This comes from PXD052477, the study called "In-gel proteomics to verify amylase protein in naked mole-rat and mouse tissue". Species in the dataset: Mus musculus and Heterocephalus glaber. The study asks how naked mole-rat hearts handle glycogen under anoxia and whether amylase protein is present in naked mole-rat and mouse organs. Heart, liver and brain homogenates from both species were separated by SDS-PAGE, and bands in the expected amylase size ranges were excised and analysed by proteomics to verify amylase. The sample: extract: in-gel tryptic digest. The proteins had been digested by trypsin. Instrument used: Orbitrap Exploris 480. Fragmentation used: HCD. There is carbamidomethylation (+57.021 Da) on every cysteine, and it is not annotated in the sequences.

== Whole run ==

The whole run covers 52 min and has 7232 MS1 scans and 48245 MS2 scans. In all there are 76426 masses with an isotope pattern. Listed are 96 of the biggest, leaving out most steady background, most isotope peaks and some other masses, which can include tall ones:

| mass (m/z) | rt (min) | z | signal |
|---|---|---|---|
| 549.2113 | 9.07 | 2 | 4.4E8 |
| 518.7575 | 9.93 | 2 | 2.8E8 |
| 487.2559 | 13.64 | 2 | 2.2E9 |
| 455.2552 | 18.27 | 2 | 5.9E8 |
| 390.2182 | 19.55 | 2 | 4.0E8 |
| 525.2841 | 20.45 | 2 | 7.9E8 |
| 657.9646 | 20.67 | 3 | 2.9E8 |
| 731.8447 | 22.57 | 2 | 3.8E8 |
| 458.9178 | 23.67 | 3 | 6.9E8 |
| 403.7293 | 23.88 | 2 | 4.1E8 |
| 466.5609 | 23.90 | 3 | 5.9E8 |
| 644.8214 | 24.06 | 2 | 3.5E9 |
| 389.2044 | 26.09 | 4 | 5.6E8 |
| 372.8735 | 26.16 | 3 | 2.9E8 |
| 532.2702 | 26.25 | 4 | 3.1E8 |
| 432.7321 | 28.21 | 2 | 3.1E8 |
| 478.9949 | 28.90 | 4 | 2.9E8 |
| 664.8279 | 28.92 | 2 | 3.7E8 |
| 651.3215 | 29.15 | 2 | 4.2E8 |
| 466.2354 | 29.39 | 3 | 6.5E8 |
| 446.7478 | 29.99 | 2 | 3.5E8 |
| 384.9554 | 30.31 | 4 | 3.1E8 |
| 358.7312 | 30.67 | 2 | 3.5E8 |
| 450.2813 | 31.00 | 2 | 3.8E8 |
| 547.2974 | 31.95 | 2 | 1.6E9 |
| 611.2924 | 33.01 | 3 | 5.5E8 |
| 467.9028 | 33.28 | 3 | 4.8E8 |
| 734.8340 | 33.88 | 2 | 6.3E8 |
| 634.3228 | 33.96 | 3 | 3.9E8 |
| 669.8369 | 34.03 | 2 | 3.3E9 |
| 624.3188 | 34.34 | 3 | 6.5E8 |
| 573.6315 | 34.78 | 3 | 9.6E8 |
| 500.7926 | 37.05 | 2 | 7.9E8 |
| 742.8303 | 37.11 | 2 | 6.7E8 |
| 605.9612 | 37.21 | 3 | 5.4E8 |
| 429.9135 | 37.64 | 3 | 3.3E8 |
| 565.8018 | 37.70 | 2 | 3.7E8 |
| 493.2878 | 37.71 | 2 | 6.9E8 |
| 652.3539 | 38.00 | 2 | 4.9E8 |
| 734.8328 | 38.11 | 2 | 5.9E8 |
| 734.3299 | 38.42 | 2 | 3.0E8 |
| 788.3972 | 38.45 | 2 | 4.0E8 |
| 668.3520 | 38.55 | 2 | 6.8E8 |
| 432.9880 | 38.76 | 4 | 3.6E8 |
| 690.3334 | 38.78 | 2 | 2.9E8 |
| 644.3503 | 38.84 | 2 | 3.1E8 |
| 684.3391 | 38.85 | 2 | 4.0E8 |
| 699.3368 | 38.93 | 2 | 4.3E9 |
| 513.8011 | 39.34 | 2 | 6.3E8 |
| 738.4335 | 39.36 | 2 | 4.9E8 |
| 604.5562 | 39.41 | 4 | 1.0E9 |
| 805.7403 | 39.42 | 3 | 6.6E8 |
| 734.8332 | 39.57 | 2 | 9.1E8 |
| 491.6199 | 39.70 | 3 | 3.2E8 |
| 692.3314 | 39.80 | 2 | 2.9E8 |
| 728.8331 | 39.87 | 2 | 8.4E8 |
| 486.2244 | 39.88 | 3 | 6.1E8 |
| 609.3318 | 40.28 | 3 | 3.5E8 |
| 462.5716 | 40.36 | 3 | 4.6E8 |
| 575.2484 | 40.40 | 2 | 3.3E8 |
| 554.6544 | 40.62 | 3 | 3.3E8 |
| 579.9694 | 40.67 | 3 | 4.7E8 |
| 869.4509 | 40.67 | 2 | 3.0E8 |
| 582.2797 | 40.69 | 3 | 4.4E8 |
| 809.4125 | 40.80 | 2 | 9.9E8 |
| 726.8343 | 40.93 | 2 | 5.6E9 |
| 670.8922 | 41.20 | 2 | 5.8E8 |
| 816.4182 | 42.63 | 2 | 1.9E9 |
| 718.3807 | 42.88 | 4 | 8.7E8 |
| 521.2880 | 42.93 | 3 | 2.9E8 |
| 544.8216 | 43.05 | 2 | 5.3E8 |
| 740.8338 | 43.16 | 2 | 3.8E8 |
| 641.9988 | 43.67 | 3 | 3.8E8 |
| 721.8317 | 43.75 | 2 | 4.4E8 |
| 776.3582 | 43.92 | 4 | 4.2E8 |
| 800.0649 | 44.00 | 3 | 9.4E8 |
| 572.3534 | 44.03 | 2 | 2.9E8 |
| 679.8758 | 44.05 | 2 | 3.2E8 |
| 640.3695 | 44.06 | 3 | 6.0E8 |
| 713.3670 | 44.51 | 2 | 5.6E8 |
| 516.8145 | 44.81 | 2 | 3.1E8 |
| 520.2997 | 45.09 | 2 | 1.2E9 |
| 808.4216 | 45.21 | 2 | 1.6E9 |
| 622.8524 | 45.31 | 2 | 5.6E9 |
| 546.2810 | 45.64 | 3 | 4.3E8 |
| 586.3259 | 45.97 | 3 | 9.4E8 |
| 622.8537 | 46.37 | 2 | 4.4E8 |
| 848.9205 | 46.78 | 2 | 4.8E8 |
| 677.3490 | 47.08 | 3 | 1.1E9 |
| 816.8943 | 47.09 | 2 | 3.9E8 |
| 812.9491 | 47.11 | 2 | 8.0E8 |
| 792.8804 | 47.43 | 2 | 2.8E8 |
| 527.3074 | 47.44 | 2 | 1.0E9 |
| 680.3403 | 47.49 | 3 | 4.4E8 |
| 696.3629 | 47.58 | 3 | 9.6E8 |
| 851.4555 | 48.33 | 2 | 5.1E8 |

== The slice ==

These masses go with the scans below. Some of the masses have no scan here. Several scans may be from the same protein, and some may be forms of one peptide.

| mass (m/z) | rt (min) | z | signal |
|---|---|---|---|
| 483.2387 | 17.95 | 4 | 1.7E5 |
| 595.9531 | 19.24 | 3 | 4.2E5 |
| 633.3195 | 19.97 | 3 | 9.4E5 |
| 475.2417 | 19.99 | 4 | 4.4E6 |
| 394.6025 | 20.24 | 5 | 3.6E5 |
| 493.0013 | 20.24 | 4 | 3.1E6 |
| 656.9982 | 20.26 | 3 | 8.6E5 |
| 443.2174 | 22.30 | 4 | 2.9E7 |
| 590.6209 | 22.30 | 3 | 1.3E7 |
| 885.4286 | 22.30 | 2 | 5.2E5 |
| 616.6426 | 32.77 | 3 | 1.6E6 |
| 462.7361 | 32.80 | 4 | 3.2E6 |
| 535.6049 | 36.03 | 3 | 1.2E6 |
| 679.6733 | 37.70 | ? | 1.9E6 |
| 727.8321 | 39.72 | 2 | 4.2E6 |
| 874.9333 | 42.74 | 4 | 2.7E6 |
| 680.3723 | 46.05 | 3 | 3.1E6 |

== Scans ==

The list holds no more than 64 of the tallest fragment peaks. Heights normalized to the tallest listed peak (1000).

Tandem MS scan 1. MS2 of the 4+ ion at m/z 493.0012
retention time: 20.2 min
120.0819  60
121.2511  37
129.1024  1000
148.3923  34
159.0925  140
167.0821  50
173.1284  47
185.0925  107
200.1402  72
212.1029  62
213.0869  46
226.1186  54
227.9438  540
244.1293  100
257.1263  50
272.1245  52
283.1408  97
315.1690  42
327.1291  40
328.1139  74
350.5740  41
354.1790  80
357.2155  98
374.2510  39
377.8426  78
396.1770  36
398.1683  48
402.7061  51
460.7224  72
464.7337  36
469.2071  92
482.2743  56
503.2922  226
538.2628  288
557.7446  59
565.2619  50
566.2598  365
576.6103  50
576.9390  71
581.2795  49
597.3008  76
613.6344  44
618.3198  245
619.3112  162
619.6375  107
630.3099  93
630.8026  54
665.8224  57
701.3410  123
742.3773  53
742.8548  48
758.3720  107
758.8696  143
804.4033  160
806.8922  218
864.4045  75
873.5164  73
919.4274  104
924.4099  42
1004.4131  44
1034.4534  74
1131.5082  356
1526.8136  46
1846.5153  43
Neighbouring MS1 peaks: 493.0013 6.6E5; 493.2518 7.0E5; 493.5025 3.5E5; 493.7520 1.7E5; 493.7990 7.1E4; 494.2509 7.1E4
Candidate peptides:
- IKDPNAAKPDDWDERAK (very strong, 99%)
Peak annotations:
120.0819  60 ?
121.2511  37 ?
129.1024  1000 y1-18
148.3923  34 ?
159.0925  140 imm(W)
167.0821  50 ?
173.1284  47 ?
185.0925  107 int DP-28
200.1402  72 y2-18
212.1029  62 int PN
213.0869  46 int DP
226.1186  54 ?
227.9438  540 ?
244.1293  100 int KD
257.1263  50 int NAA
272.1245  52 ?
283.1408  97 int PNA
315.1690  42 ?
327.1291  40 int DPN
328.1139  74 int PDD
350.5740  41 ?
354.1790  80 int PNAA
357.2155  98 b3
374.2510  39 y3
377.8426  78 y9^3+
396.1770  36 ?
398.1683  48 int DPNA
402.7061  51 y6^2+
460.7224  72 ?
464.7337  36 y16^4+
469.2071  92 ?
482.2743  56 int PNAAK
503.2922  226 y4
538.2628  288 y14^3+
557.7446  59 y9-17^2+
565.2619  50 ?
566.2598  365 y9^2+
576.6103  50 y15^3+
576.9390  71 ?
581.2795  49 ?
597.3008  76 ?
613.6344  44 ?
618.3198  245 y5
619.3112  162 y16^3+
619.6375  107 ?
630.3099  93 y10^2+
630.8026  54 ?
665.8224  57 y11^2+
701.3410  123 y12^2+
742.3773  53 ?
742.8548  48 ?
758.3720  107 y13^2+
758.8696  143 y13^2+ 13C
804.4033  160 y6
806.8922  218 y14^2+
864.4045  75 y15^2+
873.5164  73 ?
919.4274  104 y7
924.4099  42 ?
1004.4131  44 ?
1034.4534  74 y8
1131.5082  356 y9
1526.8136  46 ?
1846.5153  43 ?

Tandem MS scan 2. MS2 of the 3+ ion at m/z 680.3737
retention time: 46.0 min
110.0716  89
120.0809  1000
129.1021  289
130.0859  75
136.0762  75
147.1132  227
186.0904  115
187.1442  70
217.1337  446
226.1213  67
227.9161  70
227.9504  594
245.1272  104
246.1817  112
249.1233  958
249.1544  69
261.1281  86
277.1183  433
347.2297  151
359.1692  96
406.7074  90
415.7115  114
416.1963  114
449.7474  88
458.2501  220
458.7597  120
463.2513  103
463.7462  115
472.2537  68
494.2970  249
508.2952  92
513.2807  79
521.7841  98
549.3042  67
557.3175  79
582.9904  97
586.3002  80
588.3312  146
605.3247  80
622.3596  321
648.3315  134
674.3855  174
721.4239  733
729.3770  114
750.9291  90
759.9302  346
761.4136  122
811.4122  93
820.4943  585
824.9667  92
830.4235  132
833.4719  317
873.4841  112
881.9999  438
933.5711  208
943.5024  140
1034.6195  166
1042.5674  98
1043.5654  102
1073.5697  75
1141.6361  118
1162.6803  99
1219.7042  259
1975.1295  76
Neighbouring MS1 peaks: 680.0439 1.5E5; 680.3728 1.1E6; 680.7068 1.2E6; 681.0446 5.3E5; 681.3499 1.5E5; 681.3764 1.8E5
Candidate peptides:
- FEPFGNKGQTLVVQFTVK (very strong, 99%)
Peak annotations:
110.0716  89 ?
120.0809  1000 imm(F)
129.1021  289 y1-18
130.0859  75 y1-17
136.0762  75 ?
147.1132  227 y1
186.0904  115 ?
187.1442  70 ?
217.1337  446 int PF-28
226.1213  67 ?
227.9161  70 ?
227.9504  594 ?
245.1272  104 int PF
246.1817  112 y2
249.1233  958 a2
249.1544  69 ?
261.1281  86 ?
277.1183  433 b2
347.2297  151 y3
359.1692  96 ?
406.7074  90 ?
415.7115  114 ?
416.1963  114 int PFGN
449.7474  88 ?
458.2501  220 ?
458.7597  120 ?
463.2513  103 ?
463.7462  115 ?
472.2537  68 ?
494.2970  249 y4
508.2952  92 ?
513.2807  79 ?
521.7841  98 ?
549.3042  67 ?
557.3175  79 ?
582.9904  97 ?
586.3002  80 ?
588.3312  146 y16^3+
605.3247  80 y5-17
622.3596  321 y5
648.3315  134 ?
674.3855  174 ?
721.4239  733 y6
729.3770  114 ?
750.9291  90 y14-18^2+
759.9302  346 y14^2+
761.4136  122 ?
811.4122  93 ?
820.4943  585 y7
824.9667  92 y15-17^2+
830.4235  132 ?
833.4719  317 y15^2+
873.4841  112 y16-17^2+
881.9999  438 y16^2+
933.5711  208 y8
943.5024  140 ?
1034.6195  166 y9
1042.5674  98 ?
1043.5654  102 ?
1073.5697  75 ?
1141.6361  118 ?
1162.6803  99 y10
1219.7042  259 y11
1975.1295  76 ?

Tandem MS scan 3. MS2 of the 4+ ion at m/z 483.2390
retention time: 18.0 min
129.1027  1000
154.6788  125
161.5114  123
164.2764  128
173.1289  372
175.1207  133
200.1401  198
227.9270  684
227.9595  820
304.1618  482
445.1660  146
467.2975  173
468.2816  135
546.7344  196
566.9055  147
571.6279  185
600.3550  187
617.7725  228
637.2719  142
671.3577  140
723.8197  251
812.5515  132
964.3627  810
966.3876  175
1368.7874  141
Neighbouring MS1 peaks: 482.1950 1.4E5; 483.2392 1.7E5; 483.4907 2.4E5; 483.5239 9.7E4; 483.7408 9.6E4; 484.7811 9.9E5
Candidate peptides:
- KIKDPNAAKPDDW(diox)DER (very weak, 35%)
Peak annotations:
129.1027  1000 ?
154.6788  125 ?
161.5114  123 ?
164.2764  128 ?
173.1289  372 ?
175.1207  133 y1
200.1401  198 ?
227.9270  684 ?
227.9595  820 ?
304.1618  482 y2
445.1660  146 ?
467.2975  173 b4-18
468.2816  135 b4-17
546.7344  196 y8^2+
566.9055  147 ?
571.6279  185 ?
600.3550  187 ?
617.7725  228 y10^2+
637.2719  142 ?
671.3577  140 ?
723.8197  251 ?
812.5515  132 ?
964.3627  810 y7
966.3876  175 ?
1368.7874  141 ?

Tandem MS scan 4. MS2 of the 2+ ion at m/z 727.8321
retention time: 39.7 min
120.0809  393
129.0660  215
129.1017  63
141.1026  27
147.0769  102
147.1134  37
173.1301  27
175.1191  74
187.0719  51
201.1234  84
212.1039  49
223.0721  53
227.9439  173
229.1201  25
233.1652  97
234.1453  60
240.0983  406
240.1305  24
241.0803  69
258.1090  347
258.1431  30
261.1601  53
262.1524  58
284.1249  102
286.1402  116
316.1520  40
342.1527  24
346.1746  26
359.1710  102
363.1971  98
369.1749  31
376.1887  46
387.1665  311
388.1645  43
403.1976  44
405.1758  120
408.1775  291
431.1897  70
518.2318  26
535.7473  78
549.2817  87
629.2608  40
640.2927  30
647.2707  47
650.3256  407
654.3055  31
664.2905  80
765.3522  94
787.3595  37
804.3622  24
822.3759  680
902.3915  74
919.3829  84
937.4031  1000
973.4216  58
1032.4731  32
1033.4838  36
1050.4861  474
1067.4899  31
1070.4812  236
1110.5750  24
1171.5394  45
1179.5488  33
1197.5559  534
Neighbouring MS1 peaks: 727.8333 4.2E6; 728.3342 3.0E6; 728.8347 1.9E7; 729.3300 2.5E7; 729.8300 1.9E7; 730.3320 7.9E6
Candidate peptides:
- EQFLDGDTWTSR (very strong, 99%)
Peak annotations:
120.0809  393 imm(F)
129.0660  215 ?
129.1017  63 ?
141.1026  27 ?
147.0769  102 ?
147.1134  37 ?
173.1301  27 ?
175.1191  74 y1
187.0719  51 ?
201.1234  84 int LD-28
212.1039  49 ?
223.0721  53 ?
227.9439  173 ?
229.1201  25 int LD
233.1652  97 int FL-28
234.1453  60 ?
240.0983  406 b2-18
240.1305  24 ?
241.0803  69 b2-17
258.1090  347 b2
258.1431  30 ?
261.1601  53 int FL
262.1524  58 y2
284.1249  102 ?
286.1402  116 int LDG
316.1520  40 ?
342.1527  24 ?
346.1746  26 y3-17
359.1710  102 ?
363.1971  98 y3
369.1749  31 ?
376.1887  46 int FLD
387.1665  311 b3-18
388.1645  43 ?
403.1976  44 ?
405.1758  120 b3
408.1775  291 ?
431.1897  70 ?
518.2318  26 ?
535.7473  78 ?
549.2817  87 y4
629.2608  40 ?
640.2927  30 ?
647.2707  47 ?
650.3256  407 y5
654.3055  31 y11-18^2+
664.2905  80 ?
765.3522  94 y6
787.3595  37 ?
804.3622  24 y7-18
822.3759  680 y7
902.3915  74 ?
919.3829  84 ?
937.4031  1000 y8
973.4216  58 ?
1032.4731  32 y9-18
1033.4838  36 y9-18 13C
1050.4861  474 y9
1067.4899  31 ?
1070.4812  236 ?
1110.5750  24 ?
1171.5394  45 ?
1179.5488  33 y10-18
1197.5559  534 y10

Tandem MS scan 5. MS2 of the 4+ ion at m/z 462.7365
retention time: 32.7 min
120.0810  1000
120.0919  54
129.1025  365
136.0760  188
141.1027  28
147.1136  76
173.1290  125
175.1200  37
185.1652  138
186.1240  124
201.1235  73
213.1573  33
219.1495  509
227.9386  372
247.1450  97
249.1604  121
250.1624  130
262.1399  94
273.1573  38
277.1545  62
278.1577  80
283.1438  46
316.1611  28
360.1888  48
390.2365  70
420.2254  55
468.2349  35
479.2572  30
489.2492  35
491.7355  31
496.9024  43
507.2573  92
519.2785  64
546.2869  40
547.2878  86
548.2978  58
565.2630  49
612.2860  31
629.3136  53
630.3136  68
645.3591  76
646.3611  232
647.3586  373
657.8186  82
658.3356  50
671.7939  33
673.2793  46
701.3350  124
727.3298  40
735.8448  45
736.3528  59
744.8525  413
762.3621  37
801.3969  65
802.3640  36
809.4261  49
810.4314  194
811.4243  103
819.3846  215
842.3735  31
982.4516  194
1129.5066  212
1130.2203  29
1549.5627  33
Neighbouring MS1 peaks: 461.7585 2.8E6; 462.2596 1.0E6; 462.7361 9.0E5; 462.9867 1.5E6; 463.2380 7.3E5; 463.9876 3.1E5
Candidate peptides:
- FVLSSGKFYGDQEKDK (very strong, 99%)
Peak annotations:
120.0810  1000 imm(F)
120.0919  54 ?
129.1025  365 y1-18
136.0760  188 imm(Y)
141.1027  28 ?
147.1136  76 y1
173.1290  125 int LS-28
175.1200  37 ?
185.1652  138 ?
186.1240  124 int GK
201.1235  73 int LS
213.1573  33 ?
219.1495  509 a2
227.9386  372 ?
247.1450  97 b2
249.1604  121 ?
250.1624  130 ?
262.1399  94 y2
273.1573  38 int SGK
277.1545  62 ?
278.1577  80 ?
283.1438  46 ?
316.1611  28 ?
360.1888  48 int SSGK
390.2365  70 y3
420.2254  55 int SGKF
468.2349  35 ?
479.2572  30 ?
489.2492  35 ?
491.7355  31 y8^2+
496.9024  43 y13^3+
507.2573  92 ?
519.2785  64 y4
546.2869  40 ?
547.2878  86 ?
548.2978  58 ?
565.2630  49 y9^2+
612.2860  31 ?
629.3136  53 y10^2+
630.3136  68 y5-17
645.3591  76 ?
646.3611  232 ?
647.3586  373 ?
657.8186  82 y11^2+
658.3356  50 ?
671.7939  33 ?
673.2793  46 ?
701.3350  124 y12^2+
727.3298  40 ?
735.8448  45 y13-18^2+
736.3528  59 y13-18^2+ 13C
744.8525  413 y13^2+
762.3621  37 y6
801.3969  65 y14^2+
802.3640  36 y7-17
809.4261  49 ?
810.4314  194 ?
811.4243  103 ?
819.3846  215 y7
842.3735  31 ?
982.4516  194 y8
1129.5066  212 y9
1130.2203  29 ?
1549.5627  33 ?

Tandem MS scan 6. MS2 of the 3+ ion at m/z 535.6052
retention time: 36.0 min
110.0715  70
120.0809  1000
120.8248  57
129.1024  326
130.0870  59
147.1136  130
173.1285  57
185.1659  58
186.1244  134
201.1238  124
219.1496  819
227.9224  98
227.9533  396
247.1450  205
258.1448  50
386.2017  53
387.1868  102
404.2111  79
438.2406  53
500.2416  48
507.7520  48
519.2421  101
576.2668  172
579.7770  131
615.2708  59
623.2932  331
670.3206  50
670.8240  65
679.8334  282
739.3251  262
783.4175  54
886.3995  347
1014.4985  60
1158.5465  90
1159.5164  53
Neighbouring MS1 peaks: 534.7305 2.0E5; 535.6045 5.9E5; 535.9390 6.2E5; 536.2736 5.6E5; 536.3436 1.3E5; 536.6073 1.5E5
Relative to scan 5, this peptide measures about 243.12 Da lighter. Shared peaks include scan 5's b2 and y1. Shifted by that mass, divided by the ion's charge: scan 5's y6 to 519.2421 (y4 here), y7 to 576.2668 (y5 here), y8 to 739.3251 (y6 here), y9 to 886.3995 (y7 here), y10^2+ to 507.7520 (y8^2+ here).
Candidate peptides:
- FVLSSGKFYGDQEK (very strong, 99%)
Peak annotations:
110.0715  70 ?
120.0809  1000 imm(F)
120.8248  57 ?
129.1024  326 y1-18
130.0870  59 y1-17
147.1136  130 y1
173.1285  57 int LS-28
185.1659  58 ?
186.1244  134 int GK
201.1238  124 int LS
219.1496  819 a2
227.9224  98 ?
227.9533  396 ?
247.1450  205 b2
258.1448  50 y2-18
386.2017  53 y3-18
387.1868  102 y3-17
404.2111  79 y3
438.2406  53 ?
500.2416  48 ?
507.7520  48 y8^2+
519.2421  101 y4
576.2668  172 y5
579.7770  131 y10^2+
615.2708  59 ?
623.2932  331 y11^2+
670.3206  50 ?
670.8240  65 y12-18^2+
679.8334  282 y12^2+
739.3251  262 y6
783.4175  54 ?
886.3995  347 y7
1014.4985  60 y8
1158.5465  90 y10
1159.5164  53 ?

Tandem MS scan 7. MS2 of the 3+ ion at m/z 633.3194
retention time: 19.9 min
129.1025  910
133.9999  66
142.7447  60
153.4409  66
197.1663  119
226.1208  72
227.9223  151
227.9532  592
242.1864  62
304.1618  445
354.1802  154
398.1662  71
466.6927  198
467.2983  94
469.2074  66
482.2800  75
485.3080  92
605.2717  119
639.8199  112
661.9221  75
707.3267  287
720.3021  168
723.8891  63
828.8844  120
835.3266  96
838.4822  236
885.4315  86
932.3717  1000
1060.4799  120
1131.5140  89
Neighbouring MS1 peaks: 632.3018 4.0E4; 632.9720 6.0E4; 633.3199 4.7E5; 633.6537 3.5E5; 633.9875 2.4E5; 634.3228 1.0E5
Candidate peptides:
- KIKDPNAAKPDDWDER (very strong, 99%)
Peak annotations:
129.1025  910 ?
133.9999  66 ?
142.7447  60 ?
153.4409  66 ?
197.1663  119 ?
226.1208  72 ?
227.9223  151 ?
227.9532  592 ?
242.1864  62 b2
304.1618  445 y2
354.1802  154 int PNAA
398.1662  71 int DPNA
466.6927  198 y7^2+
467.2983  94 b4-18
469.2074  66 ?
482.2800  75 ?
485.3080  92 b4
605.2717  119 y4
639.8199  112 ?
661.9221  75 ?
707.3267  287 y12^2+
720.3021  168 y5
723.8891  63 ?
828.8844  120 y14^2+
835.3266  96 y6
838.4822  236 b8
885.4315  86 y15^2+
932.3717  1000 y7
1060.4799  120 y8
1131.5140  89 y9

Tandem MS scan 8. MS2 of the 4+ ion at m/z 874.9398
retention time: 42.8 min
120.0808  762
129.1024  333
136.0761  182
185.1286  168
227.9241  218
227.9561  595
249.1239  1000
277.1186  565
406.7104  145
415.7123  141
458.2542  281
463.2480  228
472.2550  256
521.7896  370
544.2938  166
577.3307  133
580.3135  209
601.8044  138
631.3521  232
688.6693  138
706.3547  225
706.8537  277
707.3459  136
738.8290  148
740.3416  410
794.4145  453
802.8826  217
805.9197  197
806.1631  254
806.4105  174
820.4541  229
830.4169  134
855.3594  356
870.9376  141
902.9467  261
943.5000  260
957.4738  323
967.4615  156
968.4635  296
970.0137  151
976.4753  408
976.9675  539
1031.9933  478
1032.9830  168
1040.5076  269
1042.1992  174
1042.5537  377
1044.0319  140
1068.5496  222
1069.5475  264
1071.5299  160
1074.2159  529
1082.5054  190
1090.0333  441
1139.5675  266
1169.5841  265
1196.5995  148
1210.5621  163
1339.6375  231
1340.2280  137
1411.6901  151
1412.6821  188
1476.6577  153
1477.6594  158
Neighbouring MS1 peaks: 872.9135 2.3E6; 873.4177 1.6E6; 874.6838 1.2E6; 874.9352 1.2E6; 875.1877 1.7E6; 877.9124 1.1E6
Candidate peptides:
- FEPFGNKGQTLVVQFTVKHEQNIDCGGGYVK (strong, 90%)
Peak annotations:
120.0808  762 imm(F)
129.1024  333 y1-18
136.0761  182 imm(Y)
185.1286  168 ?
227.9241  218 ?
227.9561  595 ?
249.1239  1000 a2
277.1186  565 b2
406.7104  145 ?
415.7123  141 ?
458.2542  281 ?
463.2480  228 ?
472.2550  256 ?
521.7896  370 ?
544.2938  166 int PFGNK
577.3307  133 ?
580.3135  209 y6
601.8044  138 b11-17^2+
631.3521  232 ?
688.6693  138 ?
706.3547  225 ?
706.8537  277 ?
707.3459  136 ?
738.8290  148 y13^2+
740.3416  410 y7
794.4145  453 ?
802.8826  217 y14^2+
805.9197  197 y29^4+
806.1631  254 y29^4+ 13C
806.4105  174 y29^4+ 13C2
820.4541  229 ?
830.4169  134 ?
855.3594  356 y8
870.9376  141 ?
902.9467  261 y16^2+
943.5000  260 ?
957.4738  323 ?
967.4615  156 y17-18^2+
968.4635  296 y9
970.0137  151 ?
976.4753  408 y17^2+
976.9675  539 ?
1031.9933  478 y18-17^2+
1032.9830  168 ?
1040.5076  269 y18^2+
1042.1992  174 ?
1042.5537  377 ?
1044.0319  140 ?
1068.5496  222 ?
1069.5475  264 ?
1071.5299  160 ?
1074.2159  529 y29^3+
1082.5054  190 y10
1090.0333  441 y19^2+
1139.5675  266 y20^2+
1169.5841  265 ?
1196.5995  148 ?
1210.5621  163 y11
1339.6375  231 ?
1340.2280  137 ?
1411.6901  151 ?
1412.6821  188 ?
1476.6577  153 y13
1477.6594  158 y13 13C

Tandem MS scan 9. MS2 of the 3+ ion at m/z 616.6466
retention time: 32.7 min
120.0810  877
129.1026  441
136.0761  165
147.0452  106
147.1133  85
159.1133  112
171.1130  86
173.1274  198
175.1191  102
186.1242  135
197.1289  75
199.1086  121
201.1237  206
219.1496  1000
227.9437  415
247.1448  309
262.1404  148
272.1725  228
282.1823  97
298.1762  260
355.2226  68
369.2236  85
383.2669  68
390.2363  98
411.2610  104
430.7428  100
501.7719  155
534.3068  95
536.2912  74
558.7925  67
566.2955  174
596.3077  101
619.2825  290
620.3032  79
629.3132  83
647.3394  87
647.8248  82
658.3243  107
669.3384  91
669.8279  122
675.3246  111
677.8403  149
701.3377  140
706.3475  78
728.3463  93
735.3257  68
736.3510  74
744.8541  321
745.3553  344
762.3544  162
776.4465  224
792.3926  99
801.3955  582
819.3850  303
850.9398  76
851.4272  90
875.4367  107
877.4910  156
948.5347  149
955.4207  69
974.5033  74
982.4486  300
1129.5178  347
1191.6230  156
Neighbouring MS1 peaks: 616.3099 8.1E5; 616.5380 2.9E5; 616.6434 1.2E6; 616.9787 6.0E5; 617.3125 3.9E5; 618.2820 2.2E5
The same neutral mass as scan 5, in a different charge state and at about the same time. Shared peaks include scan 5's y3, y7, y8, y9, y10^2+, y12^2+, y13^2+ and y14^2+.
Candidate peptides:
- FVLSSGKFYGDQEKDK (very strong, 99%)
Peak annotations:
120.0810  877 imm(F)
129.1026  441 y1-18
136.0761  165 imm(Y)
147.0452  106 ?
147.1133  85 y1
159.1133  112 ?
171.1130  86 ?
173.1274  198 int LS-28
175.1191  102 ?
186.1242  135 int GK
197.1289  75 ?
199.1086  121 ?
201.1237  206 int LS
219.1496  1000 a2
227.9437  415 ?
247.1448  309 b2
262.1404  148 y2
272.1725  228 ?
282.1823  97 ?
298.1762  260 ?
355.2226  68 ?
369.2236  85 ?
383.2669  68 ?
390.2363  98 y3
411.2610  104 ?
430.7428  100 ?
501.7719  155 ?
534.3068  95 ?
536.2912  74 ?
558.7925  67 ?
566.2955  174 ?
596.3077  101 ?
619.2825  290 ?
620.3032  79 y10-18^2+
629.3132  83 y10^2+
647.3394  87 y5
647.8248  82 ?
658.3243  107 ?
669.3384  91 ?
669.8279  122 ?
675.3246  111 ?
677.8403  149 ?
701.3377  140 y12^2+
706.3475  78 ?
728.3463  93 ?
735.3257  68 ?
736.3510  74 ?
744.8541  321 y13^2+
745.3553  344 y13^2+ 13C
762.3544  162 ?
776.4465  224 ?
792.3926  99 y14-18^2+
801.3955  582 y14^2+
819.3850  303 y7
850.9398  76 ?
851.4272  90 ?
875.4367  107 ?
877.4910  156 ?
948.5347  149 ?
955.4207  69 ?
974.5033  74 ?
982.4486  300 y8
1129.5178  347 y9
1191.6230  156 ?

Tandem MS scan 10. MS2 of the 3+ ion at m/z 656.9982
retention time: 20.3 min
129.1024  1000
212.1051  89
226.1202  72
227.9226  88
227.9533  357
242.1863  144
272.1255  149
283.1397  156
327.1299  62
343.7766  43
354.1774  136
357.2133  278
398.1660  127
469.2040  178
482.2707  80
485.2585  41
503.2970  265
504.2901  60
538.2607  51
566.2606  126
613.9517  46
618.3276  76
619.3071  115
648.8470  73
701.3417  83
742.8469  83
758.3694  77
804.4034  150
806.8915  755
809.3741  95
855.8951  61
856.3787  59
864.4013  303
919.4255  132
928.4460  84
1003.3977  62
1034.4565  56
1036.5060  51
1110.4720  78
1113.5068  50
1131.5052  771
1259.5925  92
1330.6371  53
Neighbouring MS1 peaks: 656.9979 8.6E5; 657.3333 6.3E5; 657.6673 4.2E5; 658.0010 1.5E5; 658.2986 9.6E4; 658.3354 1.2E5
The same neutral mass as scan 1, at another charge and at about the same time. The peaks in common include that scan's y9, y9^2+, y12^2+, y13^2+, y14^2+, y14^3+, y15^2+ and y16^3+.
Candidate peptides:
- IKDPNAAKPDDWDERAK (very strong, 99%)
Peak annotations:
129.1024  1000 y1-18
212.1051  89 int PN
226.1202  72 ?
227.9226  88 ?
227.9533  357 ?
242.1863  144 b2
272.1255  149 ?
283.1397  156 int PNA
327.1299  62 int DPN
343.7766  43 ?
354.1774  136 int PNAA
357.2133  278 b3
398.1660  127 int DPNA
469.2040  178 ?
482.2707  80 int PNAAK
485.2585  41 ?
503.2970  265 y4
504.2901  60 ?
538.2607  51 y14^3+
566.2606  126 y9^2+
613.9517  46 ?
618.3276  76 y5
619.3071  115 y16^3+
648.8470  73 ?
701.3417  83 y12^2+
742.8469  83 ?
758.3694  77 y13^2+
804.4034  150 y6
806.8915  755 y14^2+
809.3741  95 ?
855.8951  61 y15-17^2+
856.3787  59 ?
864.4013  303 y15^2+
919.4255  132 y7
928.4460  84 y16^2+
1003.3977  62 ?
1034.4565  56 y8
1036.5060  51 ?
1110.4720  78 ?
1113.5068  50 y9-18
1131.5052  771 y9
1259.5925  92 y10
1330.6371  53 y11

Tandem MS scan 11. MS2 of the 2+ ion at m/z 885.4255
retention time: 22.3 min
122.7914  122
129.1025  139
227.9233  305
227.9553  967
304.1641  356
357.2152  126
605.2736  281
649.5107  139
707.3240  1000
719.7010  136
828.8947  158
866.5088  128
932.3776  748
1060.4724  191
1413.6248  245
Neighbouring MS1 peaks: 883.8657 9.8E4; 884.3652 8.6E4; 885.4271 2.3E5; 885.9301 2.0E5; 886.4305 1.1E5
Relative to scan 7, this peptide measures about 128.10 Da lighter. The peaks in common include that scan's y2, y4, y7, y8, y12^2+ and y14^2+. Moved by the same mass: that scan's b4 to 357.2152 (b3 here).
Candidate peptides:
- IKDPNAAKPDDWDER (strong, 90%)
Peak annotations:
122.7914  122 ?
129.1025  139 ?
227.9233  305 ?
227.9553  967 ?
304.1641  356 y2
357.2152  126 b3
605.2736  281 y4
649.5107  139 ?
707.3240  1000 y12^2+
719.7010  136 ?
828.8947  158 y14^2+
866.5088  128 ?
932.3776  748 y7
1060.4724  191 y8
1413.6248  245 y12

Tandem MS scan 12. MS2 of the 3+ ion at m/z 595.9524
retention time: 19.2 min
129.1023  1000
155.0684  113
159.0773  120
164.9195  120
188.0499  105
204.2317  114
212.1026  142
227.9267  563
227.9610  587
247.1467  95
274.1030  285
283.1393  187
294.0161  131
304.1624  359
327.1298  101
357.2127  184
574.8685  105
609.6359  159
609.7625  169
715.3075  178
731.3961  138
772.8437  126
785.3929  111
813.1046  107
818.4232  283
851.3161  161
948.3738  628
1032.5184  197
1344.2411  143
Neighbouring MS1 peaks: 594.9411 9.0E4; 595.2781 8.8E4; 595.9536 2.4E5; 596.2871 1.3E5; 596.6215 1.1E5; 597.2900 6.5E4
Candidate peptides:
- IKDPNAAKPDDW(ox)DER (very weak, 35%)
Peak annotations:
129.1023  1000 ?
155.0684  113 ?
159.0773  120 ?
164.9195  120 ?
188.0499  105 ?
204.2317  114 ?
212.1026  142 ?
227.9267  563 ?
227.9610  587 ?
247.1467  95 ?
274.1030  285 ?
283.1393  187 int PNA
294.0161  131 ?
304.1624  359 y2
327.1298  101 int DPN
357.2127  184 b3
574.8685  105 ?
609.6359  159 ?
609.7625  169 y10^2+
715.3075  178 y12^2+
731.3961  138 ?
772.8437  126 y13^2+
785.3929  111 ?
813.1046  107 ?
818.4232  283 ?
851.3161  161 y6
948.3738  628 y7
1032.5184  197 ?
1344.2411  143 ?

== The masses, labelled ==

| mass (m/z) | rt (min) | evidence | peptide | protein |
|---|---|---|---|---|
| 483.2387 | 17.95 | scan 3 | KIKDPNAAKPDDW(diox)DER (only a guess) | CALR, if the peptide is right |
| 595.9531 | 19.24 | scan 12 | IKDPNAAKPDDW(ox)DER (only a guess) | CALR, if the peptide is right |
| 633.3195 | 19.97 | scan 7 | KIKDPNAAKPDDWDER | CALR |
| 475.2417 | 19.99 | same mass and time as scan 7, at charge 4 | KIKDPNAAKPDDWDER | CALR |
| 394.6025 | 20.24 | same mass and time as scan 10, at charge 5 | IKDPNAAKPDDWDERAK | CALR |
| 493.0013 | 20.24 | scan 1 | IKDPNAAKPDDWDERAK | CALR |
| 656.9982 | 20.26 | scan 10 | IKDPNAAKPDDWDERAK | CALR |
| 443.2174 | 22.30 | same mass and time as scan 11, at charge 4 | IKDPNAAKPDDWDER | CALR |
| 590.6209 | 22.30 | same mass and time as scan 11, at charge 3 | IKDPNAAKPDDWDER | CALR |
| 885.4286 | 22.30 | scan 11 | IKDPNAAKPDDWDER | CALR |
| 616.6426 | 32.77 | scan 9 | FVLSSGKFYGDQEKDK | CALR |
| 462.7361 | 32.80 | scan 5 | FVLSSGKFYGDQEKDK | CALR |
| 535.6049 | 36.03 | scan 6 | FVLSSGKFYGDQEK | CALR |
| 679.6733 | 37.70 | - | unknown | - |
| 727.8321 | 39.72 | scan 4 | EQFLDGDTWTSR | CALR |
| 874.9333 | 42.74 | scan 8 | FEPFGNKGQTLVVQFTVKHEQNIDCGGGYVK | CALR |
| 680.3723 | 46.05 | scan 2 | FEPFGNKGQTLVVQFTVK | CALR |

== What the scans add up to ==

- Scans 1, 2, 4, 5, 6, 7, 8, 9, 10 and 11: 8 peptides of Calreticulin (CALR, A0A0N8ESM3, Heterocephalus glaber). These scans cover residues 25-36, 49-64, 81-111 and 207-224 of its 417 residues. Scans 3 and 12 may belong here too.